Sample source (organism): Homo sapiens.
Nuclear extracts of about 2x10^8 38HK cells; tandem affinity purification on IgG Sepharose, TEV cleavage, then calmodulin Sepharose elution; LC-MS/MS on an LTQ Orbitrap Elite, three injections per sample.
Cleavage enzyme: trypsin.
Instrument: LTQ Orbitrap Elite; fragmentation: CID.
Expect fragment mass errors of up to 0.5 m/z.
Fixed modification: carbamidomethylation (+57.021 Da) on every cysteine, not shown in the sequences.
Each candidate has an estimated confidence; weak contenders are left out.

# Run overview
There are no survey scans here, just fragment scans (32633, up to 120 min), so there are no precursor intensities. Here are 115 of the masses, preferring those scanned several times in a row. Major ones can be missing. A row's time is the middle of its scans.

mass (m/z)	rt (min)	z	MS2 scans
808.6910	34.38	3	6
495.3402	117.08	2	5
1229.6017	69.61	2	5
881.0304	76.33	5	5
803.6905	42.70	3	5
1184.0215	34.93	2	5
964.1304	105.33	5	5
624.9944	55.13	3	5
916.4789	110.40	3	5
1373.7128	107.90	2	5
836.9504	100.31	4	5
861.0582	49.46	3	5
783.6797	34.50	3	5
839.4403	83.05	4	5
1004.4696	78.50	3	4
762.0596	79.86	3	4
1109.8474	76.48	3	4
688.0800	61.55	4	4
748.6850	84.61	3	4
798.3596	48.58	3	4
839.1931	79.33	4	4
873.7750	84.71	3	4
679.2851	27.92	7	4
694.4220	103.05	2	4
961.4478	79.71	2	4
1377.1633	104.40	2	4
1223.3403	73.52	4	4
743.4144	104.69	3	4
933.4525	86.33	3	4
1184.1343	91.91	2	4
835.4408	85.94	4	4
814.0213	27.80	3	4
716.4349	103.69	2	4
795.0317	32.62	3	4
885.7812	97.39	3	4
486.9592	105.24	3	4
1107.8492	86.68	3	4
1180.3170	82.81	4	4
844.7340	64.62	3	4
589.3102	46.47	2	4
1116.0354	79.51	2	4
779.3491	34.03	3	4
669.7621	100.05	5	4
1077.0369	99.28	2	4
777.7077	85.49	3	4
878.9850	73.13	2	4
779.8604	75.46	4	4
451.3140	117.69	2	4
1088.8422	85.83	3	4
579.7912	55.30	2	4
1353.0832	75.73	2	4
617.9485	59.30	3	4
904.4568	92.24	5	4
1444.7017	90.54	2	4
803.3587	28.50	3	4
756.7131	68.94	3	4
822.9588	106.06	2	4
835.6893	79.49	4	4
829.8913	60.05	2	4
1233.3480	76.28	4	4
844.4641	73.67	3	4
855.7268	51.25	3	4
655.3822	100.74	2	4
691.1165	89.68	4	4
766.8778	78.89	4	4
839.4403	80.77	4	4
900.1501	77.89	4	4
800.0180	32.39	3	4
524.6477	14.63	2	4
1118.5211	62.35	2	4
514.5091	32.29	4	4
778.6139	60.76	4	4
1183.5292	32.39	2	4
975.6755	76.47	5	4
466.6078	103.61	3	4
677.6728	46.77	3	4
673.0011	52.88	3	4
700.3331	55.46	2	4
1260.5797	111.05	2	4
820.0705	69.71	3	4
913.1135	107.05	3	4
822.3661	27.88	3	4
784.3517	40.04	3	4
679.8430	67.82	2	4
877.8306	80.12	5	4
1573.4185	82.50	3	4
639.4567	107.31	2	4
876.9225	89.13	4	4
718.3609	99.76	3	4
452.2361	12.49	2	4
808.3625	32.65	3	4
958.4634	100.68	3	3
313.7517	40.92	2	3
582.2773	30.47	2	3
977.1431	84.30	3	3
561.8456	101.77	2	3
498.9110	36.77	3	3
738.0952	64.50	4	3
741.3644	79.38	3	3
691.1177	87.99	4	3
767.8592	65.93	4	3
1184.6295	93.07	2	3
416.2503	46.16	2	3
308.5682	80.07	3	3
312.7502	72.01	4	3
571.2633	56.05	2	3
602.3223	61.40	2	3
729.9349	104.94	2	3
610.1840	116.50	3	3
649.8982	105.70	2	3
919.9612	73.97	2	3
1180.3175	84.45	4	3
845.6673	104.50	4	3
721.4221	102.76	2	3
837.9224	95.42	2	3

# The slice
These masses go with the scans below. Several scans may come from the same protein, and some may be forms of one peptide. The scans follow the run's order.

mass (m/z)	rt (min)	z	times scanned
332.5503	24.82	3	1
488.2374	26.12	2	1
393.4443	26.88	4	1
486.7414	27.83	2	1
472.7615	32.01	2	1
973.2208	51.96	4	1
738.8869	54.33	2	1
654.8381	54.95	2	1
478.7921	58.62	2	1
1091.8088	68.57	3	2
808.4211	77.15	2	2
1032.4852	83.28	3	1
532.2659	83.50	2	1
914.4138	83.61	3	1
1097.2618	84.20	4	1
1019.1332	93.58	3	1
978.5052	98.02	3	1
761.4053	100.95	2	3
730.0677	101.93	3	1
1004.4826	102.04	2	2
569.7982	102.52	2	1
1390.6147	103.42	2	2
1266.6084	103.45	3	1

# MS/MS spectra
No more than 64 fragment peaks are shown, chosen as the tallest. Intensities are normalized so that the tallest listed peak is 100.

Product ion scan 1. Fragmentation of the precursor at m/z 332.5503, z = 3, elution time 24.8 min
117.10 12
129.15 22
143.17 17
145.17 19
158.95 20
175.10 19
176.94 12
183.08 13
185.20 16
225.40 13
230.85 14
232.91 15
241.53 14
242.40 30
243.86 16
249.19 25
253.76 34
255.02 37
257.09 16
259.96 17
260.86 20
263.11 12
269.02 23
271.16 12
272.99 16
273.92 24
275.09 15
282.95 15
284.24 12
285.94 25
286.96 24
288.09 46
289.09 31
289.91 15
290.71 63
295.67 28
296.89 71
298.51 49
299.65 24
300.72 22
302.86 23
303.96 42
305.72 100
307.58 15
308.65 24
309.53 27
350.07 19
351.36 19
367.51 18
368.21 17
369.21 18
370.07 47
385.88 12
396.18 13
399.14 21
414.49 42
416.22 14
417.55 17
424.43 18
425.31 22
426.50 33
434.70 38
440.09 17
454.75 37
Candidates, best first:
- SGLKPPLRK [near certain, 99%]
Annotated peaks: 305.72 (y_5²⁺); 290.71 (b_6²⁺); 370.07 (y_6²⁺); 454.75 (y_8²⁺); 426.50 (y_7²⁺); 242.40 (b_5²⁺); 425.31 (b_8²⁺); 145.17 (b_2); 416.22 (y_3)

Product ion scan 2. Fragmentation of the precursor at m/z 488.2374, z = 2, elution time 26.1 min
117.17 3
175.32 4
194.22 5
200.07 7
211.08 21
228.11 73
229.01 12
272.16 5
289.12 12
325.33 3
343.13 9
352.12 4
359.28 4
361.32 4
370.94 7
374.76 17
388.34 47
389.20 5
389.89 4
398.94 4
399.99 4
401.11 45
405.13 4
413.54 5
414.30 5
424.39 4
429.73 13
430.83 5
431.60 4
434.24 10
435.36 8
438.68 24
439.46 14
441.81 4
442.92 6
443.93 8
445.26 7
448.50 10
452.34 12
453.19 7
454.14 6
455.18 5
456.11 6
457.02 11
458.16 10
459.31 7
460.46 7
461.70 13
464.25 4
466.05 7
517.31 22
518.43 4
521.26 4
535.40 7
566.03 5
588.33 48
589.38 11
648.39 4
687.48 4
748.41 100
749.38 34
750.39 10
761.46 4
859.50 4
Candidates, best first:
- VQCAEVNR [near certain, 99%]
Annotated peaks: 748.41 (y_6); 228.11 (b_2); 588.33 (y_5); 388.34 (y_3 or b_3); 749.38 (y_6 M+1); 438.68 (y_7²⁺); 517.31 (y_4); 211.08 (b_2-NH3); 374.76 (y_6²⁺); 429.73 (y_7-H2O²⁺); 289.12 (y_2); 589.38 (y_5 M+1); 200.07 (a_2); 272.16 (y_2-NH3); 175.32 (y_1); 687.48 (b_6); 859.50 (y_7-NH3); 518.43 (y_4 M+1)

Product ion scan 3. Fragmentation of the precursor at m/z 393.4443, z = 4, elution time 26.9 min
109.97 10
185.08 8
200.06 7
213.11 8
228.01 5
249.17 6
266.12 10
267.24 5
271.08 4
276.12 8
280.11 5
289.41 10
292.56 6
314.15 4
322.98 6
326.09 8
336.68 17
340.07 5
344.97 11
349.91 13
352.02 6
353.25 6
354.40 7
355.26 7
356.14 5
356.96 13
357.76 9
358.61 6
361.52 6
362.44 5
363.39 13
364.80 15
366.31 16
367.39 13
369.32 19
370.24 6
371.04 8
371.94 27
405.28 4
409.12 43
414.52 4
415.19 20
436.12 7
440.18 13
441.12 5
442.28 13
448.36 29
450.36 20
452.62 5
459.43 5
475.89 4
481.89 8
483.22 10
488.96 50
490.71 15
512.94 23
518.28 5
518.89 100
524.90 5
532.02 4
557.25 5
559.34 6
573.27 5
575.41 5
Candidates, best first:
- QTVEHCQYRPPR [near certain, 99%]
Annotated peaks: 488.96 (y_7²⁺); 409.12 (y_6²⁺); 415.19 (y_9³⁺); 369.32 (y_3); 442.28 (b_7²⁺); 440.18 (b_4-H2O); 344.97 (y_5²⁺); 109.97 (Imm-H); 481.89 (y_11³⁺); 370.24 (y_3 M+1)

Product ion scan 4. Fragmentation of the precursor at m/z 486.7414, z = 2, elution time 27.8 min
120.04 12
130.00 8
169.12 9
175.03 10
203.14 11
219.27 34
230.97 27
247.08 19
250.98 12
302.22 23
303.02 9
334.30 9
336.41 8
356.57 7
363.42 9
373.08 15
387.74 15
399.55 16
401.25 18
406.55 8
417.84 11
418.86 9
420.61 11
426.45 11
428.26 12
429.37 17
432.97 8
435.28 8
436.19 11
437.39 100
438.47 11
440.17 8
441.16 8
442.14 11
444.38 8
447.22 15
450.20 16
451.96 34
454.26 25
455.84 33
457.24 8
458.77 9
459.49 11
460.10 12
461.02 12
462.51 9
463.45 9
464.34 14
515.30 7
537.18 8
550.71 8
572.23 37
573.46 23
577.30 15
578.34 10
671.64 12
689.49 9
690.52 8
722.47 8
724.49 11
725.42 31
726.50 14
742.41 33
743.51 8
Candidates, best first:
- TEAVGGEGPR [near certain, 99%]
Annotated peaks: 572.23 (y_6); 742.41 (y_8); 230.97 (b_2); 302.22 (b_3); 401.25 (b_4); 203.14 (a_2); 175.03 (y_1); 743.51 (y_8 M+1); 336.41 (y_7²⁺)

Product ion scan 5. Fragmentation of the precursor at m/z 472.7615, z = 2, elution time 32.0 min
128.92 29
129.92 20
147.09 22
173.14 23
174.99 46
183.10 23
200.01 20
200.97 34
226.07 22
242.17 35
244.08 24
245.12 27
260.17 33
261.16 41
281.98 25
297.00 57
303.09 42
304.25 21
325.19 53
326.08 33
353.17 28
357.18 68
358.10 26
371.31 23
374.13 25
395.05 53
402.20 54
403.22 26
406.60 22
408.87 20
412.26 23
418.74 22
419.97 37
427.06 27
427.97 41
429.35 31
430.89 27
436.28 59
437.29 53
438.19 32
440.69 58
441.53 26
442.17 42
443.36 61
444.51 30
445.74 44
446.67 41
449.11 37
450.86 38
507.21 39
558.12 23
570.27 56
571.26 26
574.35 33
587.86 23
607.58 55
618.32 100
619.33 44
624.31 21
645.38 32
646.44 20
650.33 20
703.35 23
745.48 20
Candidates, best first:
- KLEEAAQR [near certain, 98%]
Annotated peaks: 174.99 (y_1); 303.09 (y_2); 242.17 (b_2); 574.35 (y_5); 353.17 (b_3-H2O); 374.13 (y_3); 703.35 (y_6); 371.31 (b_3); 624.31 (b_6-H2O); 408.87 (y_7²⁺)

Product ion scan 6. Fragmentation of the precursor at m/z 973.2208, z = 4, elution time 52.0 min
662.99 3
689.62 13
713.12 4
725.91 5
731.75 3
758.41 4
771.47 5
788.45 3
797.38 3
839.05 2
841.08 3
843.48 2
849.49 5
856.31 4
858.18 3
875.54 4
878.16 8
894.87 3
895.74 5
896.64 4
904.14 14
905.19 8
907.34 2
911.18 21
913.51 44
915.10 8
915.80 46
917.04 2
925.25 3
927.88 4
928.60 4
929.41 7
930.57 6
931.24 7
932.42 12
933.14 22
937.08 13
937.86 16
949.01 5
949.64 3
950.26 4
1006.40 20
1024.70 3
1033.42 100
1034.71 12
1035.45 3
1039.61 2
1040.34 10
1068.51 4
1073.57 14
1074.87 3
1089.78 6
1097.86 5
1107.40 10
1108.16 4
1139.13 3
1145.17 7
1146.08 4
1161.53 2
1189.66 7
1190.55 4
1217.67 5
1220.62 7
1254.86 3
Candidates, best first:
- GSSPQNTTTPKPSVEGQQPAAAAACEPVDHAQSESILK isolated at M+1 [toss-up, 55%]
- GSSPQNTTTPKPSVEGQ(+0.98)QPAAAAACEPVDHAQSESILK [long shot, 10%]
- GSSPQN(+0.98)TTTPKPSVEGQQPAAAAACEPVDHAQSESILK [long shot, 10%]
- GSSPQNTTTPKPSVEGQQ(+0.98)PAAAAACEPVDHAQSESILK [long shot, 5%]
Annotated peaks (top candidate): 1033.42 (y_20²⁺); 1073.57 (y_31³⁺); 878.16 (y_16²⁺); 875.54 (y_8)

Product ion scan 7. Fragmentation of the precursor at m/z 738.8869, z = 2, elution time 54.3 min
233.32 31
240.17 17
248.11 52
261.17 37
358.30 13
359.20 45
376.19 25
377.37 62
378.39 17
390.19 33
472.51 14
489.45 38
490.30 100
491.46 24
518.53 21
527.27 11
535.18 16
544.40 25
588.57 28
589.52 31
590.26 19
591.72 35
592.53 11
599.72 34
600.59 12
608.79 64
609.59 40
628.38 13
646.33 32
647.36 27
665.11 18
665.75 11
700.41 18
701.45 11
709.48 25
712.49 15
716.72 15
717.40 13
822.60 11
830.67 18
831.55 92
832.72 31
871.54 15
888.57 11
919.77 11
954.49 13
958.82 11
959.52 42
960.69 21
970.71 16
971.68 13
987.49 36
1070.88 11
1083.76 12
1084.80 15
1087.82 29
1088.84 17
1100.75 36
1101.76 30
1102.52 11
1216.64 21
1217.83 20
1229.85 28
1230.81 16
Candidates, best first:
- FLEQQNQVLETK [near certain, 99%]
Annotated peaks: 490.30 (y_4); 831.55 (y_7); 608.79 (y_10²⁺); 377.37 (y_3); 248.11 (y_2); 959.52 (y_8); 261.17 (b_2); 1100.75 (b_9); 987.49 (b_8); 390.19 (b_3); 646.33 (b_5); 233.32 (a_2); 832.72 (y_7 M+1); 589.52 (y_5); 1101.76 (b_9 M+1); 1087.82 (y_9); 544.40 (y_9²⁺); 491.46 (y_4 M+1); 960.69 (y_8 M+1); 1216.64 (y_10); 1217.83 (y_10 M+1); 700.41 (y_6-NH3); 1088.84 (y_9 M+1); 378.39 (y_3 M+1); 871.54 (b_7-NH3); 628.38 (b_5-H2O); 717.40 (y_6); 888.57 (b_7)

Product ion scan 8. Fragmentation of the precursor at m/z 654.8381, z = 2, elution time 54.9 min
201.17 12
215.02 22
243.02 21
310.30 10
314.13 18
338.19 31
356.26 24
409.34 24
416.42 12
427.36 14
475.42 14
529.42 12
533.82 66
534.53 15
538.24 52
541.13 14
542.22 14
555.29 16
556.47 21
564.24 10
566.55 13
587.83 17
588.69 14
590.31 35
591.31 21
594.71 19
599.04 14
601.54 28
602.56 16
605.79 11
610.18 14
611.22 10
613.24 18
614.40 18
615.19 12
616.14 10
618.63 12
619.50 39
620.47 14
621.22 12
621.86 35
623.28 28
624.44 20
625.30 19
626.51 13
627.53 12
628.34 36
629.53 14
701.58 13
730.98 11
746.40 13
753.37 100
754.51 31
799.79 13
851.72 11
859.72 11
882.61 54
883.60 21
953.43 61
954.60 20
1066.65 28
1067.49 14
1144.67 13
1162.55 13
Candidates, best first:
- EIIAEYDTQVK [very likely, 95%]
Annotated peaks: 753.37 (y_6); 533.82 (y_9²⁺); 953.43 (y_8); 882.61 (y_7); 538.24 (b_5-H2O); 590.31 (y_5); 754.51 (y_6 M+1); 338.19 (b_3-H2O); 1066.65 (y_9); 356.26 (b_3); 409.34 (b_4-H2O); 215.02 (a_2); 883.60 (y_7 M+1); 556.47 (b_5); 243.02 (b_2); 954.60 (y_8 M+1); 1067.49 (y_9 M+1); 427.36 (b_4); 475.42 (y_4); 1144.67 (b_10-H2O); 1162.55 (b_10)

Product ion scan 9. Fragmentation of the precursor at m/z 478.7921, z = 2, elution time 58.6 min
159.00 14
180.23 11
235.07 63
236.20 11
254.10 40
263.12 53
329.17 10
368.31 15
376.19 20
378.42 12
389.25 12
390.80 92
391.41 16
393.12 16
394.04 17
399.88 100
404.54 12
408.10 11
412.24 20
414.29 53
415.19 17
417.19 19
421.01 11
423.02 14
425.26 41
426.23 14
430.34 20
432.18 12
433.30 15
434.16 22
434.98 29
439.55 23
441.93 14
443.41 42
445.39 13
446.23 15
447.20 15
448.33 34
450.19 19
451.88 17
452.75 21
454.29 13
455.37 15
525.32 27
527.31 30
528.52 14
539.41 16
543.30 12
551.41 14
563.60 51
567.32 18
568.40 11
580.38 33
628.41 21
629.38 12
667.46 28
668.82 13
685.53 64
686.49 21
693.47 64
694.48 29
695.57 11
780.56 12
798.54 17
Candidates, best first:
- ASLGTLPLGK [near certain, 99%]
Annotated peaks: 399.88 (y_8²⁺); 685.53 (y_7); 414.29 (y_4); 443.41 (y_9²⁺); 254.10 (b_3-H2O); 527.31 (y_5); 525.32 (b_6-H2O); 628.41 (y_6); 686.49 (y_7 M+1); 430.34 (b_5); 412.24 (b_5-H2O); 798.54 (y_8); 415.19 (y_4 M+1); 159.00 (b_2); 543.30 (b_6); 329.17 (b_4)

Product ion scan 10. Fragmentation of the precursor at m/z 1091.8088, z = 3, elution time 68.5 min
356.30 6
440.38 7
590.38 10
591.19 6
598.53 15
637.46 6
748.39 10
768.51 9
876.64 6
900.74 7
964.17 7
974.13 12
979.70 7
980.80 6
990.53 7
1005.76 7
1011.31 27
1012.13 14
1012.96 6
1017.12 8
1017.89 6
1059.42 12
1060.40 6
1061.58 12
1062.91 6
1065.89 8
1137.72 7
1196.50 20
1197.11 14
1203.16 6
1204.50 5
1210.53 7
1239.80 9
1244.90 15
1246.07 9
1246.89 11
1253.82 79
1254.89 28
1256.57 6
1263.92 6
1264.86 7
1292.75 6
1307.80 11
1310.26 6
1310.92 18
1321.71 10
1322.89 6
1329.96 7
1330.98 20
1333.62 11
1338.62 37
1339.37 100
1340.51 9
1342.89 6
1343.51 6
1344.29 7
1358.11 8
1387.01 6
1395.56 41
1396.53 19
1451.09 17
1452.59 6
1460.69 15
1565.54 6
Candidates, best first:
- ELLELGIDNEDSEHENDDDTNQSATLNDK [very likely, 90%]
Annotated peaks: 1253.82 (y_22²⁺); 1395.56 (y_25²⁺); 1338.62 (y_24²⁺); 1011.31 (y_27³⁺); 598.53 (b_5); 1333.62 (b_24-H2O²⁺); 590.38 (y_5); 748.39 (y_7); 1321.71 (y_12); 768.51 (b_7); 1017.12 (y_18²⁺); 990.53 (y_9); 979.70 (b_9-H2O); 637.46 (b_6-H2O); 356.30 (b_3); 1263.92 (b_22²⁺); 1342.89 (b_24²⁺); 1310.26 (y_23²⁺); 876.64 (y_8); 1322.89 (y_12 M+1)

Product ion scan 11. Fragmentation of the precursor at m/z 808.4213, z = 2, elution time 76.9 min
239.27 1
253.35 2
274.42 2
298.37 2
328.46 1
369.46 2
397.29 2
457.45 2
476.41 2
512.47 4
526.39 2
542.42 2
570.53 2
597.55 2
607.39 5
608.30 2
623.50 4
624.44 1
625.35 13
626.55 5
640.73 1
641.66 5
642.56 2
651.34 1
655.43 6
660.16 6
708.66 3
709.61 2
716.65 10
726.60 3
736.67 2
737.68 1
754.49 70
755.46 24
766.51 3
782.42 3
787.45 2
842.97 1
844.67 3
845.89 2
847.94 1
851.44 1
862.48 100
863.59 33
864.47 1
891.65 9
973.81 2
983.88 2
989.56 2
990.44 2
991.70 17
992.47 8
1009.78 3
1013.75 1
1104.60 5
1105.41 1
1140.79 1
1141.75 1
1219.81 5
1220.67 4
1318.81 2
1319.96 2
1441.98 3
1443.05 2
Candidates, best first:
- AILVDLEPGTMDSVR [near certain, 99%]
Annotated peaks: 862.48 (y_8); 754.49 (b_7); 863.59 (y_8 M+1); 755.46 (b_7 M+1); 991.70 (y_9 or b_10-H2O); 625.35 (b_6); 716.65 (y_13²⁺); 891.65 (b_9-NH3); 660.16 (y_12²⁺); 1219.81 (y_11); 1104.60 (y_10); 1220.67 (y_11 M+1); 512.47 (b_5); 726.60 (a_7); 844.67 (y_8-H2O); 708.66 (y_6); 1441.98 (b_14); 1009.78 (b_10); 397.29 (b_4); 736.67 (b_7-H2O); 1318.81 (y_12); 476.41 (y_4); 274.42 (y_2); 1443.05 (b_14 M+1); 1319.96 (y_12 M+1); 1105.41 (y_10 M+1)

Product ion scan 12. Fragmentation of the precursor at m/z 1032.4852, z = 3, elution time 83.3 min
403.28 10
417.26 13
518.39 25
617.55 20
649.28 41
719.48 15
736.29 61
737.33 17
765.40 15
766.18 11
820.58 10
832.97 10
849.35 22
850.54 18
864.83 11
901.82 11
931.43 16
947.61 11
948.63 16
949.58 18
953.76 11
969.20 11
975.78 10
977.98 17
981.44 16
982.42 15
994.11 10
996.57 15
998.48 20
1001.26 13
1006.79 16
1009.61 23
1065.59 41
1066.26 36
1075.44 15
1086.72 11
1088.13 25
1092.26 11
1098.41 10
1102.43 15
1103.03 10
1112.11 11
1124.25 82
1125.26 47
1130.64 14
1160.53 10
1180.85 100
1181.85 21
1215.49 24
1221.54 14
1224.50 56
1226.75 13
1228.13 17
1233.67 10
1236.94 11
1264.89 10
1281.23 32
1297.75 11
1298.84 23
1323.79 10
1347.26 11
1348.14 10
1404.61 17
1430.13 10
Candidates, best first:
- CLYEGETAQIQSHISDTSIILSMDNNR [very likely, 90%]
Annotated peaks: 1180.85 (b_21²⁺); 1124.25 (b_20²⁺); 736.29 (y_6); 1224.50 (b_22²⁺); 649.28 (y_5); 518.39 (y_4); 849.35 (y_7); 737.33 (y_6 M+1); 1404.61 (b_25²⁺); 1075.44 (y_9); 1086.72 (y_19²⁺); 1347.26 (b_24²⁺); 901.82 (y_16²⁺); 403.28 (y_3)

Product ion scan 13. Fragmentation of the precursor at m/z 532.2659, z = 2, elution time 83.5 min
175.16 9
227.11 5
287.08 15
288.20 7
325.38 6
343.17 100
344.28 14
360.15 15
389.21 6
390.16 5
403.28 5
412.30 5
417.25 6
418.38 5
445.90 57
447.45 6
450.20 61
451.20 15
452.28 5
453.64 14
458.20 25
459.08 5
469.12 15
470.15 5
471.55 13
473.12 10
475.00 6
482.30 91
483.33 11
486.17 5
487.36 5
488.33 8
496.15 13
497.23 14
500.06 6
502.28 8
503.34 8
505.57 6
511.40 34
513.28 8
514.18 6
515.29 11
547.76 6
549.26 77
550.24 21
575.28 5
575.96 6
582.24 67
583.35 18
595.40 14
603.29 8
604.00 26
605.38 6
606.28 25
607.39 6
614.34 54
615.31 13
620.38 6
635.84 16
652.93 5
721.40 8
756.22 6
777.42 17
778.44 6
Candidates, best first:
- (+42.01)-MLYVGDPAR [near certain, 99%]
Annotated peaks: 343.17 (y_3); 549.26 (b_4); 450.20 (b_3); 445.90 (y_8²⁺); 614.34 (y_6); 606.28 (b_5); 458.20 (y_4); 550.24 (b_4 M+1); 777.42 (y_7); 451.20 (b_3 M+1); 287.08 (b_2); 497.23 (y_5-H2O); 615.31 (y_6 M+1); 515.29 (y_5); 175.16 (y_1); 721.40 (b_6); 389.21 (y_7²⁺); 607.39 (b_5 M+1); 778.44 (y_7 M+1); 459.08 (y_4 M+1)

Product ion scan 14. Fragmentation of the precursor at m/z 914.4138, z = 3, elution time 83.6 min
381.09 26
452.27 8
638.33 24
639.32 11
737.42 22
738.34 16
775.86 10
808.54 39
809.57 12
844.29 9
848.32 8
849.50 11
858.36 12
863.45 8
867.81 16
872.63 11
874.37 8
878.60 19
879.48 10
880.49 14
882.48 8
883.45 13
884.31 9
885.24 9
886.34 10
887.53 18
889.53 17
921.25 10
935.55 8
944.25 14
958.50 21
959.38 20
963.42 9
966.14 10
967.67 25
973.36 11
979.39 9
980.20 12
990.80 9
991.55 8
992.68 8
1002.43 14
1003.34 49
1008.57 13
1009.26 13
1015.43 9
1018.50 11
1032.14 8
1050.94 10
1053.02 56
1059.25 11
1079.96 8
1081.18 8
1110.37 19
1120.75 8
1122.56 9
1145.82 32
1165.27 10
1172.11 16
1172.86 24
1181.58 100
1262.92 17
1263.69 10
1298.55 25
Candidates, best first:
- SEIESDGHEFEAESWSLAVDAAYAK [near certain, 99%]
Annotated peaks: 1003.34 (b_18²⁺); 808.54 (y_8); 1145.82 (b_21²⁺); 381.09 (y_3); 967.67 (b_17²⁺); 1298.55 (b_24²⁺); 638.33 (y_6); 737.42 (y_7); 958.50 (b_17-H2O²⁺); 1110.37 (b_20²⁺); 1262.92 (b_23²⁺ or y_23²⁺); 1172.11 (b_22-H2O²⁺); 944.25 (y_17²⁺); 1008.57 (y_10); 809.57 (y_8 M+1); 639.32 (y_6 M+1); 452.27 (y_4); 991.55 (y_10-NH3)

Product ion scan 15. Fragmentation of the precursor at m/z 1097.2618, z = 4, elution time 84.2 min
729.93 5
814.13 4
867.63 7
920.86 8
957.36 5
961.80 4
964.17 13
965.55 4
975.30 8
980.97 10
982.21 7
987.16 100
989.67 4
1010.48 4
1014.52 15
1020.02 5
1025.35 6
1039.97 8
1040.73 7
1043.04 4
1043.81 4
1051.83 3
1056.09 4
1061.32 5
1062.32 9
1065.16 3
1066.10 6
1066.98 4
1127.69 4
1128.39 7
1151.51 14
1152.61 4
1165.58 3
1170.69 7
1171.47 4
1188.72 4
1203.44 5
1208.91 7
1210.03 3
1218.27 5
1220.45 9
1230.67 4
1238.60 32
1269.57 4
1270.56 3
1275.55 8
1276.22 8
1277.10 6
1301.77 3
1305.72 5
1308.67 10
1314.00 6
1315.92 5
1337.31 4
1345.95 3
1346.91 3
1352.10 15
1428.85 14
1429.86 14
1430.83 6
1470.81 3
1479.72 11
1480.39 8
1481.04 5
Candidates, best first:
- FWEVISDEHGIDPTGTYHGDSDLQLDRISVYYNEATGGK isolated at M+1 [toss-up, 60%]
- FWEVISDEHGIDPTGTYHGDSDLQLDRISVYYN(+0.98)EATGGK [long shot, 15%]
- FWEVISDEHGIDPTGTYHGDSDLQ(+0.98)LDRISVYYNEATGGK [long shot, 5%]
Annotated peaks (top candidate): 1352.10 (y_24²⁺); 1428.85 (b_12); 1151.51 (y_21²⁺); 1429.86 (b_12 M+1); 964.17 (y_17²⁺); 1308.67 (y_36³⁺); 1065.16 (y_19²⁺)

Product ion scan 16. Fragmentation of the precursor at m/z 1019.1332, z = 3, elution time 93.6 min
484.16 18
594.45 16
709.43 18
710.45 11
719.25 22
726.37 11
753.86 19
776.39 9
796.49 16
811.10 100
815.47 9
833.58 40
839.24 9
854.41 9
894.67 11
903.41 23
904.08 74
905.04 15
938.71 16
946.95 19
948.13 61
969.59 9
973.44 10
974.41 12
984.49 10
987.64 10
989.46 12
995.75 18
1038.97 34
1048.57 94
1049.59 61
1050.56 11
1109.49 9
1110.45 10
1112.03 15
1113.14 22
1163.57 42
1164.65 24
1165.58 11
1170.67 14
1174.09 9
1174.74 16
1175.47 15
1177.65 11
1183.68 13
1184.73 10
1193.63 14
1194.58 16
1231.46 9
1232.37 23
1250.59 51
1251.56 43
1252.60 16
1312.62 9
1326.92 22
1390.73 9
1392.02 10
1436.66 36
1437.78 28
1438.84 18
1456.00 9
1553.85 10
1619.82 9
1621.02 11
Candidates, best first:
- FKEPPAYGPMCDILWSDPLEDFGNEK [near certain, 99%]
Annotated peaks: 1048.57 (y_9); 1049.59 (y_9 M+1); 1250.59 (y_11); 1251.56 (y_11 M+1); 1163.57 (y_10); 833.58 (b_7); 1436.66 (y_12); 1437.78 (y_12 M+1); 1164.65 (y_10 M+1); 903.41 (b_15²⁺); 753.86 (b_13²⁺); 946.95 (b_16²⁺); 709.43 (y_6); 594.45 (y_5); 1112.03 (y_19²⁺); 1193.63 (y_20²⁺); 894.67 (b_15-H2O²⁺); 987.64 (b_9); 1390.73 (y_24²⁺ or b_24²⁺); 1109.49 (b_19²⁺); 969.59 (y_16²⁺ or b_9-H2O); 815.47 (b_7-H2O); 1619.82 (b_14); 1231.46 (b_21²⁺); 1174.09 (b_20²⁺)

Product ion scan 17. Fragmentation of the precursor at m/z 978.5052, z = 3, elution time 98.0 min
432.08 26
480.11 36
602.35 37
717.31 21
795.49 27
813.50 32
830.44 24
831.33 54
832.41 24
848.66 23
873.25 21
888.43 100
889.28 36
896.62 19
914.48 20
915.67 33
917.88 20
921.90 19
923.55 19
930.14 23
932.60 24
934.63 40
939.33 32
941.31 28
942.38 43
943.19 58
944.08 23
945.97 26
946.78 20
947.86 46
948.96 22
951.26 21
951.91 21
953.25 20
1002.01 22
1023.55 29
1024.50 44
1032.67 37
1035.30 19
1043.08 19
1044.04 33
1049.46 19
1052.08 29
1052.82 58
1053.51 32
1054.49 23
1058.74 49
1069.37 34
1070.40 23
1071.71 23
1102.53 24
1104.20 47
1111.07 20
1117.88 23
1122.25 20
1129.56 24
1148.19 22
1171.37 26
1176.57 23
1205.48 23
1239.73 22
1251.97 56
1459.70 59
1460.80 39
Candidates, best first:
- MITVNASLFPSSVTNSLIAVGNDGLQER [very likely, 90%]
Annotated peaks: 888.43 (y_8); 1052.82 (y_20²⁺); 1251.97 (b_25²⁺); 831.33 (y_7); 1058.74 (y_10); 602.35 (y_5); 889.28 (y_8 M+1); 1023.55 (b_20²⁺); 1052.08 (b_21²⁺); 432.08 (y_3); 830.44 (b_8); 832.41 (y_7 M+1); 873.25 (b_17-H2O²⁺); 717.31 (y_6 or b_7); 1043.08 (b_21-H2O²⁺)

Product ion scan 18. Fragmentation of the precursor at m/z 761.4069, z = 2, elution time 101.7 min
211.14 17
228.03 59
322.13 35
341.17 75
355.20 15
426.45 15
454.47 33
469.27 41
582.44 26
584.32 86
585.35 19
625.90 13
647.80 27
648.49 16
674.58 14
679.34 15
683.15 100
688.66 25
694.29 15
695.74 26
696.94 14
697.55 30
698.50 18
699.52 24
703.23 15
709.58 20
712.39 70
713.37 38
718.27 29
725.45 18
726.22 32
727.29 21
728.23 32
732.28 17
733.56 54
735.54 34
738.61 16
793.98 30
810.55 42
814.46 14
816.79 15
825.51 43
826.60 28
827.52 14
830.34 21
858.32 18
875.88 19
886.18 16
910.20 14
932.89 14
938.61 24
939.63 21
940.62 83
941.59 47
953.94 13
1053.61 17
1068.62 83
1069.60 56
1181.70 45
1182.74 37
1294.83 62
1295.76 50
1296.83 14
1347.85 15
Candidates, best first:
- VQLLQDLQDFFR [near certain, 99%]
Annotated peaks: 584.32 (y_4); 940.62 (y_7); 1068.62 (y_8); 341.17 (b_3); 712.39 (y_5); 1294.83 (y_10); 228.03 (b_2); 1069.60 (y_8 M+1); 1295.76 (y_10 M+1); 941.59 (y_7 M+1); 1181.70 (y_9); 825.51 (y_6); 810.55 (b_7); 469.27 (y_3); 713.37 (y_5 M+1); 1182.74 (y_9 M+1); 322.13 (y_2); 454.47 (b_4); 697.55 (b_6); 826.60 (y_6 M+1); 582.44 (b_5); 938.61 (b_8); 585.35 (y_4 M+1); 698.50 (b_6 M+1); 211.14 (b_2-NH3); 1053.61 (b_9); 1347.85 (b_11); 426.45 (a_4); 679.34 (b_6-H2O)

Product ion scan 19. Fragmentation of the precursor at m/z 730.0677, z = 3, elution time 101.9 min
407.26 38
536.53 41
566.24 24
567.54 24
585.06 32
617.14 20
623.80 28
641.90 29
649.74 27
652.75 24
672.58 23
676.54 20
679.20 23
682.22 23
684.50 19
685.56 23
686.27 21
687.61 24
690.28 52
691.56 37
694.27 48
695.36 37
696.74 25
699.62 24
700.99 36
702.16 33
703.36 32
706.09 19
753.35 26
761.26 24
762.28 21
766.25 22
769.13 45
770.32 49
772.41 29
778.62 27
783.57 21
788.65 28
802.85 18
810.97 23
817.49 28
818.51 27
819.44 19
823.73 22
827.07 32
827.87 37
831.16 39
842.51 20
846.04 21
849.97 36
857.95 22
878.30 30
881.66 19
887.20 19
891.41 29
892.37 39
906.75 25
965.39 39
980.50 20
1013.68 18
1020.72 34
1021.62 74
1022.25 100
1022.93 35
Candidates, best first:
- MSSTLGKLSNQVEETLPLLK [likely, 65%]
- GIIHMILKKGSESCNLFLK [long shot, 5%]
The evidence is split between these peptides.
Annotated peaks (top candidate): 1021.62 (b_19²⁺); 965.39 (b_18²⁺); 407.26 (b_4); 623.80 (b_12²⁺); 684.50 (y_6)

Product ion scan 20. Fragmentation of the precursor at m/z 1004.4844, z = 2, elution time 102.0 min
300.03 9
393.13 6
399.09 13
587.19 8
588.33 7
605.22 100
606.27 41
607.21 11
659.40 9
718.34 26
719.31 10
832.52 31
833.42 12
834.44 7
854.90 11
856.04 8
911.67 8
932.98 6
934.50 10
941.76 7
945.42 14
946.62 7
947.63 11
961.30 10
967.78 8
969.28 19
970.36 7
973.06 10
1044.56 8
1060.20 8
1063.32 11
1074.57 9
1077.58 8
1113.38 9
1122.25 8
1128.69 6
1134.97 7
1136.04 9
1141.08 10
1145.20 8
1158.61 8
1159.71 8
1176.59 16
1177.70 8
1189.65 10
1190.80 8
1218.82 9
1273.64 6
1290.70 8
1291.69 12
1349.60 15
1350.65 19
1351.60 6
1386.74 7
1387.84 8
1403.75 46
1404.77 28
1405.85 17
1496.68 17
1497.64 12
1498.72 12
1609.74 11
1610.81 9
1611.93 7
Candidates, best first:
- WLVLFCDEINLPDMDK [near certain, 99%]
Annotated peaks: 605.22 (y_5); 1403.75 (b_11); 606.27 (y_5 M+1); 832.52 (y_7); 1404.77 (b_11 M+1); 718.34 (y_6); 1496.68 (y_12); 1176.59 (b_9); 1349.60 (y_11); 945.42 (y_8); 1497.64 (y_12 M+1); 833.42 (y_7 M+1); 854.90 (y_14²⁺); 1609.74 (y_13); 1189.65 (y_10); 719.31 (y_6 M+1); 934.50 (b_7); 1610.81 (y_13 M+1); 659.40 (b_5); 1074.57 (y_9); 300.03 (b_2); 1158.61 (b_9-H2O); 1290.70 (b_10); 1177.70 (b_9 M+1); 1387.84 (b_11-NH3 M+1); 1190.80 (y_10 M+1); 587.19 (y_5-H2O); 911.67 (y_15²⁺); 1386.74 (b_11-NH3); 946.62 (y_8 M+1); 1273.64 (b_10-NH3); 393.13 (y_3)

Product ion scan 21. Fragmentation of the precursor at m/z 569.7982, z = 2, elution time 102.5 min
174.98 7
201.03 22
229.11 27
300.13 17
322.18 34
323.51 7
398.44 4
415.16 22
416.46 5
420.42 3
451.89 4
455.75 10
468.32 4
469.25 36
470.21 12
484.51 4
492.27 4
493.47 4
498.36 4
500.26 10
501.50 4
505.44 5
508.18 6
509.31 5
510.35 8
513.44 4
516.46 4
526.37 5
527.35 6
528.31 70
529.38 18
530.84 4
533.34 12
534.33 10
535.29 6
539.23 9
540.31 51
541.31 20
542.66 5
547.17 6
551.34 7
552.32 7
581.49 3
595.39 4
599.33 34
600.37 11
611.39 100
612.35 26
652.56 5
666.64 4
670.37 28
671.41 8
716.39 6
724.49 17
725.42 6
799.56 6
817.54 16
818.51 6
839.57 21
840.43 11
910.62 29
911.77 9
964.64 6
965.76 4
Candidates, best first:
- DLADIAAFFR [near certain, 99%]
Annotated peaks: 611.39 (y_5); 528.31 (b_5); 540.31 (y_4); 469.25 (y_3); 322.18 (y_2); 599.33 (b_6); 910.62 (y_8); 670.37 (b_7); 229.11 (b_2); 612.35 (y_5 M+1); 201.03 (a_2); 415.16 (b_4); 839.57 (y_7); 541.31 (y_4 M+1); 529.38 (b_5 M+1); 300.13 (b_3); 724.49 (y_6); 817.54 (b_8); 470.21 (y_3 M+1); 840.43 (y_7 M+1); 600.37 (b_6 M+1); 455.75 (y_8²⁺); 500.26 (a_5); 911.77 (y_8 M+1); 510.35 (b_5-H2O); 671.41 (b_7 M+1); 818.51 (b_8 M+1); 725.42 (y_6 M+1); 799.56 (b_8-H2O); 964.64 (b_9); 965.76 (b_9 M+1); 420.42 (y_7²⁺)

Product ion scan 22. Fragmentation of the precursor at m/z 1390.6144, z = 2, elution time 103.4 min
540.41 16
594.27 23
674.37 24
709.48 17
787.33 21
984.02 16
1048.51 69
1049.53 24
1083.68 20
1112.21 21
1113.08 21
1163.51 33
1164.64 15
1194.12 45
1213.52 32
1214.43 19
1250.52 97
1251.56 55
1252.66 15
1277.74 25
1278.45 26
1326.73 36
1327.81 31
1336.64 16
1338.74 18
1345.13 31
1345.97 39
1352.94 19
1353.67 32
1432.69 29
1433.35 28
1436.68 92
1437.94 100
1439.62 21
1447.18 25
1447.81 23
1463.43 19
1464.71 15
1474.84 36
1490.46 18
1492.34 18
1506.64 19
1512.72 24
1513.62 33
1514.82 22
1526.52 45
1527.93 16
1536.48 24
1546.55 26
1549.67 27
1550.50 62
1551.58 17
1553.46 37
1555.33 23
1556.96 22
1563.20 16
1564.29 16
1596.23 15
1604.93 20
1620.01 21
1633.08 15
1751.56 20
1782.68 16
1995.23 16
Against scan 16, the neutral mass is about 275.16 Da lighter. Recurring here: scan 16's y_5, y_9, y_10, y_11, y_12 and y_19²⁺.
Candidates, best first:
- EPPAYGPMCDILWSDPLEDFGNEK [very likely, 90%]
Annotated peaks: 1250.52 (y_11); 1436.68 (y_12); 1048.51 (y_9); 1251.56 (y_11 M+1); 1163.51 (y_10); 1213.52 (b_11-H2O); 1549.67 (y_13); 1277.74 (y_22²⁺); 1049.53 (y_9 M+1); 1512.72 (b_13-H2O); 594.27 (y_5); 1112.21 (y_19²⁺); 1083.68 (y_18²⁺); 1214.43 (b_11-H2O M+1); 1164.64 (y_10 M+1)

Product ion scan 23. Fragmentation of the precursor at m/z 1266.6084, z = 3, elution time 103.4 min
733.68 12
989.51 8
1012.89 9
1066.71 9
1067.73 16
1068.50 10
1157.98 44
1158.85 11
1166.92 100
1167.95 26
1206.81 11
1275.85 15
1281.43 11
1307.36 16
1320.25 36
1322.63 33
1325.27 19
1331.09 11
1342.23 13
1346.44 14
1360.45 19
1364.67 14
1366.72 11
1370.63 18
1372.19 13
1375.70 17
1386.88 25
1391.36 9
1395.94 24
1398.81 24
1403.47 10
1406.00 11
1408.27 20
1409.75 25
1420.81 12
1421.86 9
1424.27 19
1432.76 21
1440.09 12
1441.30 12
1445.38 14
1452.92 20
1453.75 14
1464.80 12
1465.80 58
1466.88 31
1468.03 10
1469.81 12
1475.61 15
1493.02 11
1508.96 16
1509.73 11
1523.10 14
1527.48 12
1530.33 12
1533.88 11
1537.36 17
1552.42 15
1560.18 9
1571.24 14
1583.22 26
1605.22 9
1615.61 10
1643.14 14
Candidates, best first:
- HLWPVVPDDVEQLCN(+0.98)ELSSIPSTLSLNSESTSSR [long shot, 30%]
- HLWPVVPDDVEQ(+0.98)LCNELSSIPSTLSLNSESTSSR [long shot, 15%]
The fragments leave the site open.
Annotated peaks (top candidate): 1166.92 (b_20²⁺); 1465.80 (y_14); 1157.98 (b_20-H2O²⁺); 1320.25 (y_24²⁺); 1466.88 (y_14 M+1); 1583.22 (y_29²⁺); 1409.75 (b_25²⁺); 1533.88 (y_28²⁺)

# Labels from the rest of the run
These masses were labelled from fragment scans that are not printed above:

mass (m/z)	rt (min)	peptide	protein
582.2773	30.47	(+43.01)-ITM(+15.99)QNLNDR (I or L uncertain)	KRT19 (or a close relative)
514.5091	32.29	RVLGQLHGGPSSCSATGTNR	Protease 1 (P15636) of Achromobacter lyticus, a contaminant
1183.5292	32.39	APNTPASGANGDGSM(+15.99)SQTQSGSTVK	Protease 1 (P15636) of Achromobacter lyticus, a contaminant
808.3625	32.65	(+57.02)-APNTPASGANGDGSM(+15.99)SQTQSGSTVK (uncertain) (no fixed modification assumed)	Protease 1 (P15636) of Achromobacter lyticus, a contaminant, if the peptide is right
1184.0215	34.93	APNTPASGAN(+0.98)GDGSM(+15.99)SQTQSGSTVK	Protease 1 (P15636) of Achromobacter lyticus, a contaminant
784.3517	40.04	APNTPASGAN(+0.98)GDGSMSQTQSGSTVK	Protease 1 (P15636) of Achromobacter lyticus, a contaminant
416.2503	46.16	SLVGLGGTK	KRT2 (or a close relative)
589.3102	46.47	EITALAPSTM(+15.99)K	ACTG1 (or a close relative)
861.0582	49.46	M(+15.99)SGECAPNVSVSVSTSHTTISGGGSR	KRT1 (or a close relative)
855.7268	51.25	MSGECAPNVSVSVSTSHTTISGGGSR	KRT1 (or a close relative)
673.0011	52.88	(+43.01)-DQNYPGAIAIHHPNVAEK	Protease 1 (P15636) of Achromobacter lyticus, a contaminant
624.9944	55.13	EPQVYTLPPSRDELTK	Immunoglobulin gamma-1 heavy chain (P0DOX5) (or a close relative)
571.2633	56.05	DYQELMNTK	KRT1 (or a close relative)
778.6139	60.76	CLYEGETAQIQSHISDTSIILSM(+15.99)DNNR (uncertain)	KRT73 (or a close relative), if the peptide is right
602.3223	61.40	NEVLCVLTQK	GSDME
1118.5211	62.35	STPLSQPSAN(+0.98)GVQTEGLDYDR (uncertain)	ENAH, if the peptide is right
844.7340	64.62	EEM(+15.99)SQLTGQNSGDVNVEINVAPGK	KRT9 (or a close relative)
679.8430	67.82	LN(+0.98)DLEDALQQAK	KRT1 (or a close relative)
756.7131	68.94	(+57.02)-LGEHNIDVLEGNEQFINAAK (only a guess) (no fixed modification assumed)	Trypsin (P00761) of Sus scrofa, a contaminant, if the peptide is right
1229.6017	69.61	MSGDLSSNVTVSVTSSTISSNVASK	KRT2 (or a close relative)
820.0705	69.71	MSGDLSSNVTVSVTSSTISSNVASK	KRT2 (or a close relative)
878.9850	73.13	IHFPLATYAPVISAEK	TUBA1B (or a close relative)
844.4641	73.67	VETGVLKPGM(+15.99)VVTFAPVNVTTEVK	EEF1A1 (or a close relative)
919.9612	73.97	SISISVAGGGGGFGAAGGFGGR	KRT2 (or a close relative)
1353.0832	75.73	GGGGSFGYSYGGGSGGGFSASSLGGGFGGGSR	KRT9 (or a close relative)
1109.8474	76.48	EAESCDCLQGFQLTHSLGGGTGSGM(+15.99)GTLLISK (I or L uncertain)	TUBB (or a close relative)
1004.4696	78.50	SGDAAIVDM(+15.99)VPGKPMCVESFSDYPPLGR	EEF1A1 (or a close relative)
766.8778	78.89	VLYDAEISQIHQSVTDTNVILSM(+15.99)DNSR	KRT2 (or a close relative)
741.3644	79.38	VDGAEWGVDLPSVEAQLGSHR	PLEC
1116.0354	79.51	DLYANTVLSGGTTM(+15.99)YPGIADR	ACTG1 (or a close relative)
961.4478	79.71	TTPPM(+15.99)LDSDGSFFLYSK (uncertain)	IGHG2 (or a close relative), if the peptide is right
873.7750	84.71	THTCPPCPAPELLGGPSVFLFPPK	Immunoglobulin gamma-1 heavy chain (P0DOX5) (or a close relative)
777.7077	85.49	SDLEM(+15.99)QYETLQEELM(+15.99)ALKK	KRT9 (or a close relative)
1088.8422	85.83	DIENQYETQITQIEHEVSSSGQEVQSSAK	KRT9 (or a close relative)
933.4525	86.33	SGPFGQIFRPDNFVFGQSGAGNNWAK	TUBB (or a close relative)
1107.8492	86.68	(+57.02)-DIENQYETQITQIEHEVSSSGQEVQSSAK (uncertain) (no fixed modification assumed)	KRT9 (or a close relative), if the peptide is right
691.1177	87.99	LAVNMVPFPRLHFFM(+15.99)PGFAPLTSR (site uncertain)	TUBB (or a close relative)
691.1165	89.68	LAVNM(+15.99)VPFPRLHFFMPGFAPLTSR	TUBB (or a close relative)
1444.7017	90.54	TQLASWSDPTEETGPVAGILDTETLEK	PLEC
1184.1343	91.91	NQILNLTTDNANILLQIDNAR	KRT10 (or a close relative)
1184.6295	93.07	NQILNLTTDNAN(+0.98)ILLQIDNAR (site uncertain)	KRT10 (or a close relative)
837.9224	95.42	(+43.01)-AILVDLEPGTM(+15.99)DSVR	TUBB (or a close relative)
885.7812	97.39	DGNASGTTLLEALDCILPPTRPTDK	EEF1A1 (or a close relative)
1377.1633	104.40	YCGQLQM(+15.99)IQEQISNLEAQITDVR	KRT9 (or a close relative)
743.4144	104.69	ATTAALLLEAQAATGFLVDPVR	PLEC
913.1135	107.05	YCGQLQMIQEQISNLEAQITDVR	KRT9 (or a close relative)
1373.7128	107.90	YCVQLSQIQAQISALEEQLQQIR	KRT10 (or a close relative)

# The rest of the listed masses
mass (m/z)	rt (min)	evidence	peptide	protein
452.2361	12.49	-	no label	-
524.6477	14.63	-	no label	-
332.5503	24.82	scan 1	SGLKPPLRK	TACC3
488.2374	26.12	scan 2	VQCAEVNR	GOLGA3
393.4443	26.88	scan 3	QTVEHCQYRPPR	UBR5
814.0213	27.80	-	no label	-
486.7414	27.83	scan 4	TEAVGGEGPR	SPIRE1
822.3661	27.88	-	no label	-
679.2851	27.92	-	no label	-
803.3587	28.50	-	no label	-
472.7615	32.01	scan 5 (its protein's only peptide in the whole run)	KLEEAAQR	SEC31B (rests on one peptide)
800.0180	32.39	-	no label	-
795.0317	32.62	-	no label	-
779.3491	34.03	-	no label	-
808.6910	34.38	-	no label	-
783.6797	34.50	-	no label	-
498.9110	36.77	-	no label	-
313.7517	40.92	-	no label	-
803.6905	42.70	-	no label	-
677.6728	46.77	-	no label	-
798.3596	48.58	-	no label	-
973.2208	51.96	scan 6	GSSPQNTTTPKPSVEGQQPAAAAACEPVDHAQSESILK isolated at M+1 (uncertain)	INF2, if the peptide is right
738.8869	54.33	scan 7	FLEQQNQVLETK	KRT73 (or a close relative)
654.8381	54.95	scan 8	EIIAEYDTQVK	SRGAP2 (or a close relative)
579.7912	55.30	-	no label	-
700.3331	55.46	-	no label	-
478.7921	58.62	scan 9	ASLGTLPLGK	TRIO
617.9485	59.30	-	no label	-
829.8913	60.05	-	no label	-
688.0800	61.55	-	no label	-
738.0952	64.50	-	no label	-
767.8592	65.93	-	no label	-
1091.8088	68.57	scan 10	ELLELGIDNEDSEHENDDDTNQSATLNDK	UBR5
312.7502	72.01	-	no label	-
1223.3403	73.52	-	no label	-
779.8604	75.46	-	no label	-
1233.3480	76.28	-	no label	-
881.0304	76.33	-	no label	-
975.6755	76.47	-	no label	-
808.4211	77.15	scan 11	AILVDLEPGTMDSVR	TUBB (or a close relative)
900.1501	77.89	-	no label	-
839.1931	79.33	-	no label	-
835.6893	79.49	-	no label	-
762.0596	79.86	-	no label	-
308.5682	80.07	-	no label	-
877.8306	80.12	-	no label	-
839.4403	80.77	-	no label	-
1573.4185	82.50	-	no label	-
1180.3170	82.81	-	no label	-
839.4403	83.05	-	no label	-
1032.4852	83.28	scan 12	CLYEGETAQIQSHISDTSIILSMDNNR	KRT73 (or a close relative)
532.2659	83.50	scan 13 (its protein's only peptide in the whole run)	(+42.01)-MLYVGDPAR	TP73 (rests on one peptide)
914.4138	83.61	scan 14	SEIESDGHEFEAESWSLAVDAAYAK	ARHGEF18
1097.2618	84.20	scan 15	FWEVISDEHGIDPTGTYHGDSDLQLDRISVYYNEATGGK isolated at M+1 (modification uncertain)	TUBB
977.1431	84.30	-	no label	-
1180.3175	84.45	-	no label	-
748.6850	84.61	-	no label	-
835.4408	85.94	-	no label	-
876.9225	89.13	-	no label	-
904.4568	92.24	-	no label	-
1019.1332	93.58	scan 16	FKEPPAYGPMCDILWSDPLEDFGNEK	PPP3CA
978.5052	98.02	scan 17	MITVNASLFPSSVTNSLIAVGNDGLQER	RICTOR
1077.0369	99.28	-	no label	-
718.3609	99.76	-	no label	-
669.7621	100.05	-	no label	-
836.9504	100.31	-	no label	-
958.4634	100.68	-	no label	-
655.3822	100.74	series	probably a PEG-type polymer or detergent, one of a series with steps of C2H4O	-
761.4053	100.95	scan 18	VQLLQDLQDFFR	SRGAP2 (or a close relative)
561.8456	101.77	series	probably a PEG-type polymer or detergent, one of a series with steps of C2H4O	-
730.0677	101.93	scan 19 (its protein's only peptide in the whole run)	MSSTLGKLSNQVEETLPLLK (uncertain)	MRPL30, if the peptide is right (rests on one peptide)
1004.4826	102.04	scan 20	WLVLFCDEINLPDMDK	DYNC1H1
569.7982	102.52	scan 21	DLADIAAFFR	TRIO
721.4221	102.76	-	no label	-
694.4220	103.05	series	probably a PEG-type polymer or detergent, one of a series with steps of C2H4O	-
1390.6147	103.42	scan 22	EPPAYGPMCDILWSDPLEDFGNEK	PPP3CA
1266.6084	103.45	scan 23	HLWPVVPDDVEQLCN(+0.98)ELSSIPSTLSLNSESTSSR (only a guess)	RICTOR, if the peptide is right
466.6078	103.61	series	probably a PEG-type polymer or detergent, one of a series with steps of C2H4O	-
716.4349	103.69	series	probably a PEG-type polymer or detergent, one of a series with steps of C2H4O	-
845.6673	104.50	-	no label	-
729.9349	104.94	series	probably a PEG-type polymer or detergent, one of a series with steps of C2H4O	-
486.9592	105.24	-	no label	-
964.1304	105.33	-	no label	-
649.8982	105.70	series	probably a PEG-type polymer or detergent, one of a series with steps of C2H4O	-
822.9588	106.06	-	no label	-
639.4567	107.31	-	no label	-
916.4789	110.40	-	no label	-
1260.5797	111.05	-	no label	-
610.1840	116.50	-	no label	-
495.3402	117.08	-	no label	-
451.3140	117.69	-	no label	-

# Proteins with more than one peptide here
- Scans 3 and 10: 2 peptides of E3 ubiquitin-protein ligase UBR5 (UBR5, O95071). These scans cover residues 1286-1297 and 1979-2007 of its 2799 residues.
- Scans 7 and 12: 2 peptides of Keratin, type II cytoskeletal 73 (KRT73, Q86Y46). These scans cover residues 152-163 and 269-295 of its 540 residues. 1 of the peptides could also come from a close relative.
- Scans 8 and 18: 2 peptides of SLIT-ROBO Rho GTPase-activating protein 2 (SRGAP2, O75044). These scans cover residues 12-22 and 43-54 of its 1071 residues. Each could also come from a close relative.
- Scans 9 and 21: 2 peptides of Triple functional domain protein (TRIO, O75962). These scans cover residues 42-51 and 2439-2448 of its 3097 residues.
- Scans 11 and 15: 2 peptides of Tubulin beta chain (TUBB, P07437). These scans cover residues 20-58 and 63-77 of its 444 residues. 1 of the peptides could also come from a close relative.
- Scans 16 and 22: 2 peptides of Protein phosphatase 3 catalytic subunit alpha (PPP3CA, Q08209). These scans cover residues 218-243 of its 521 residues.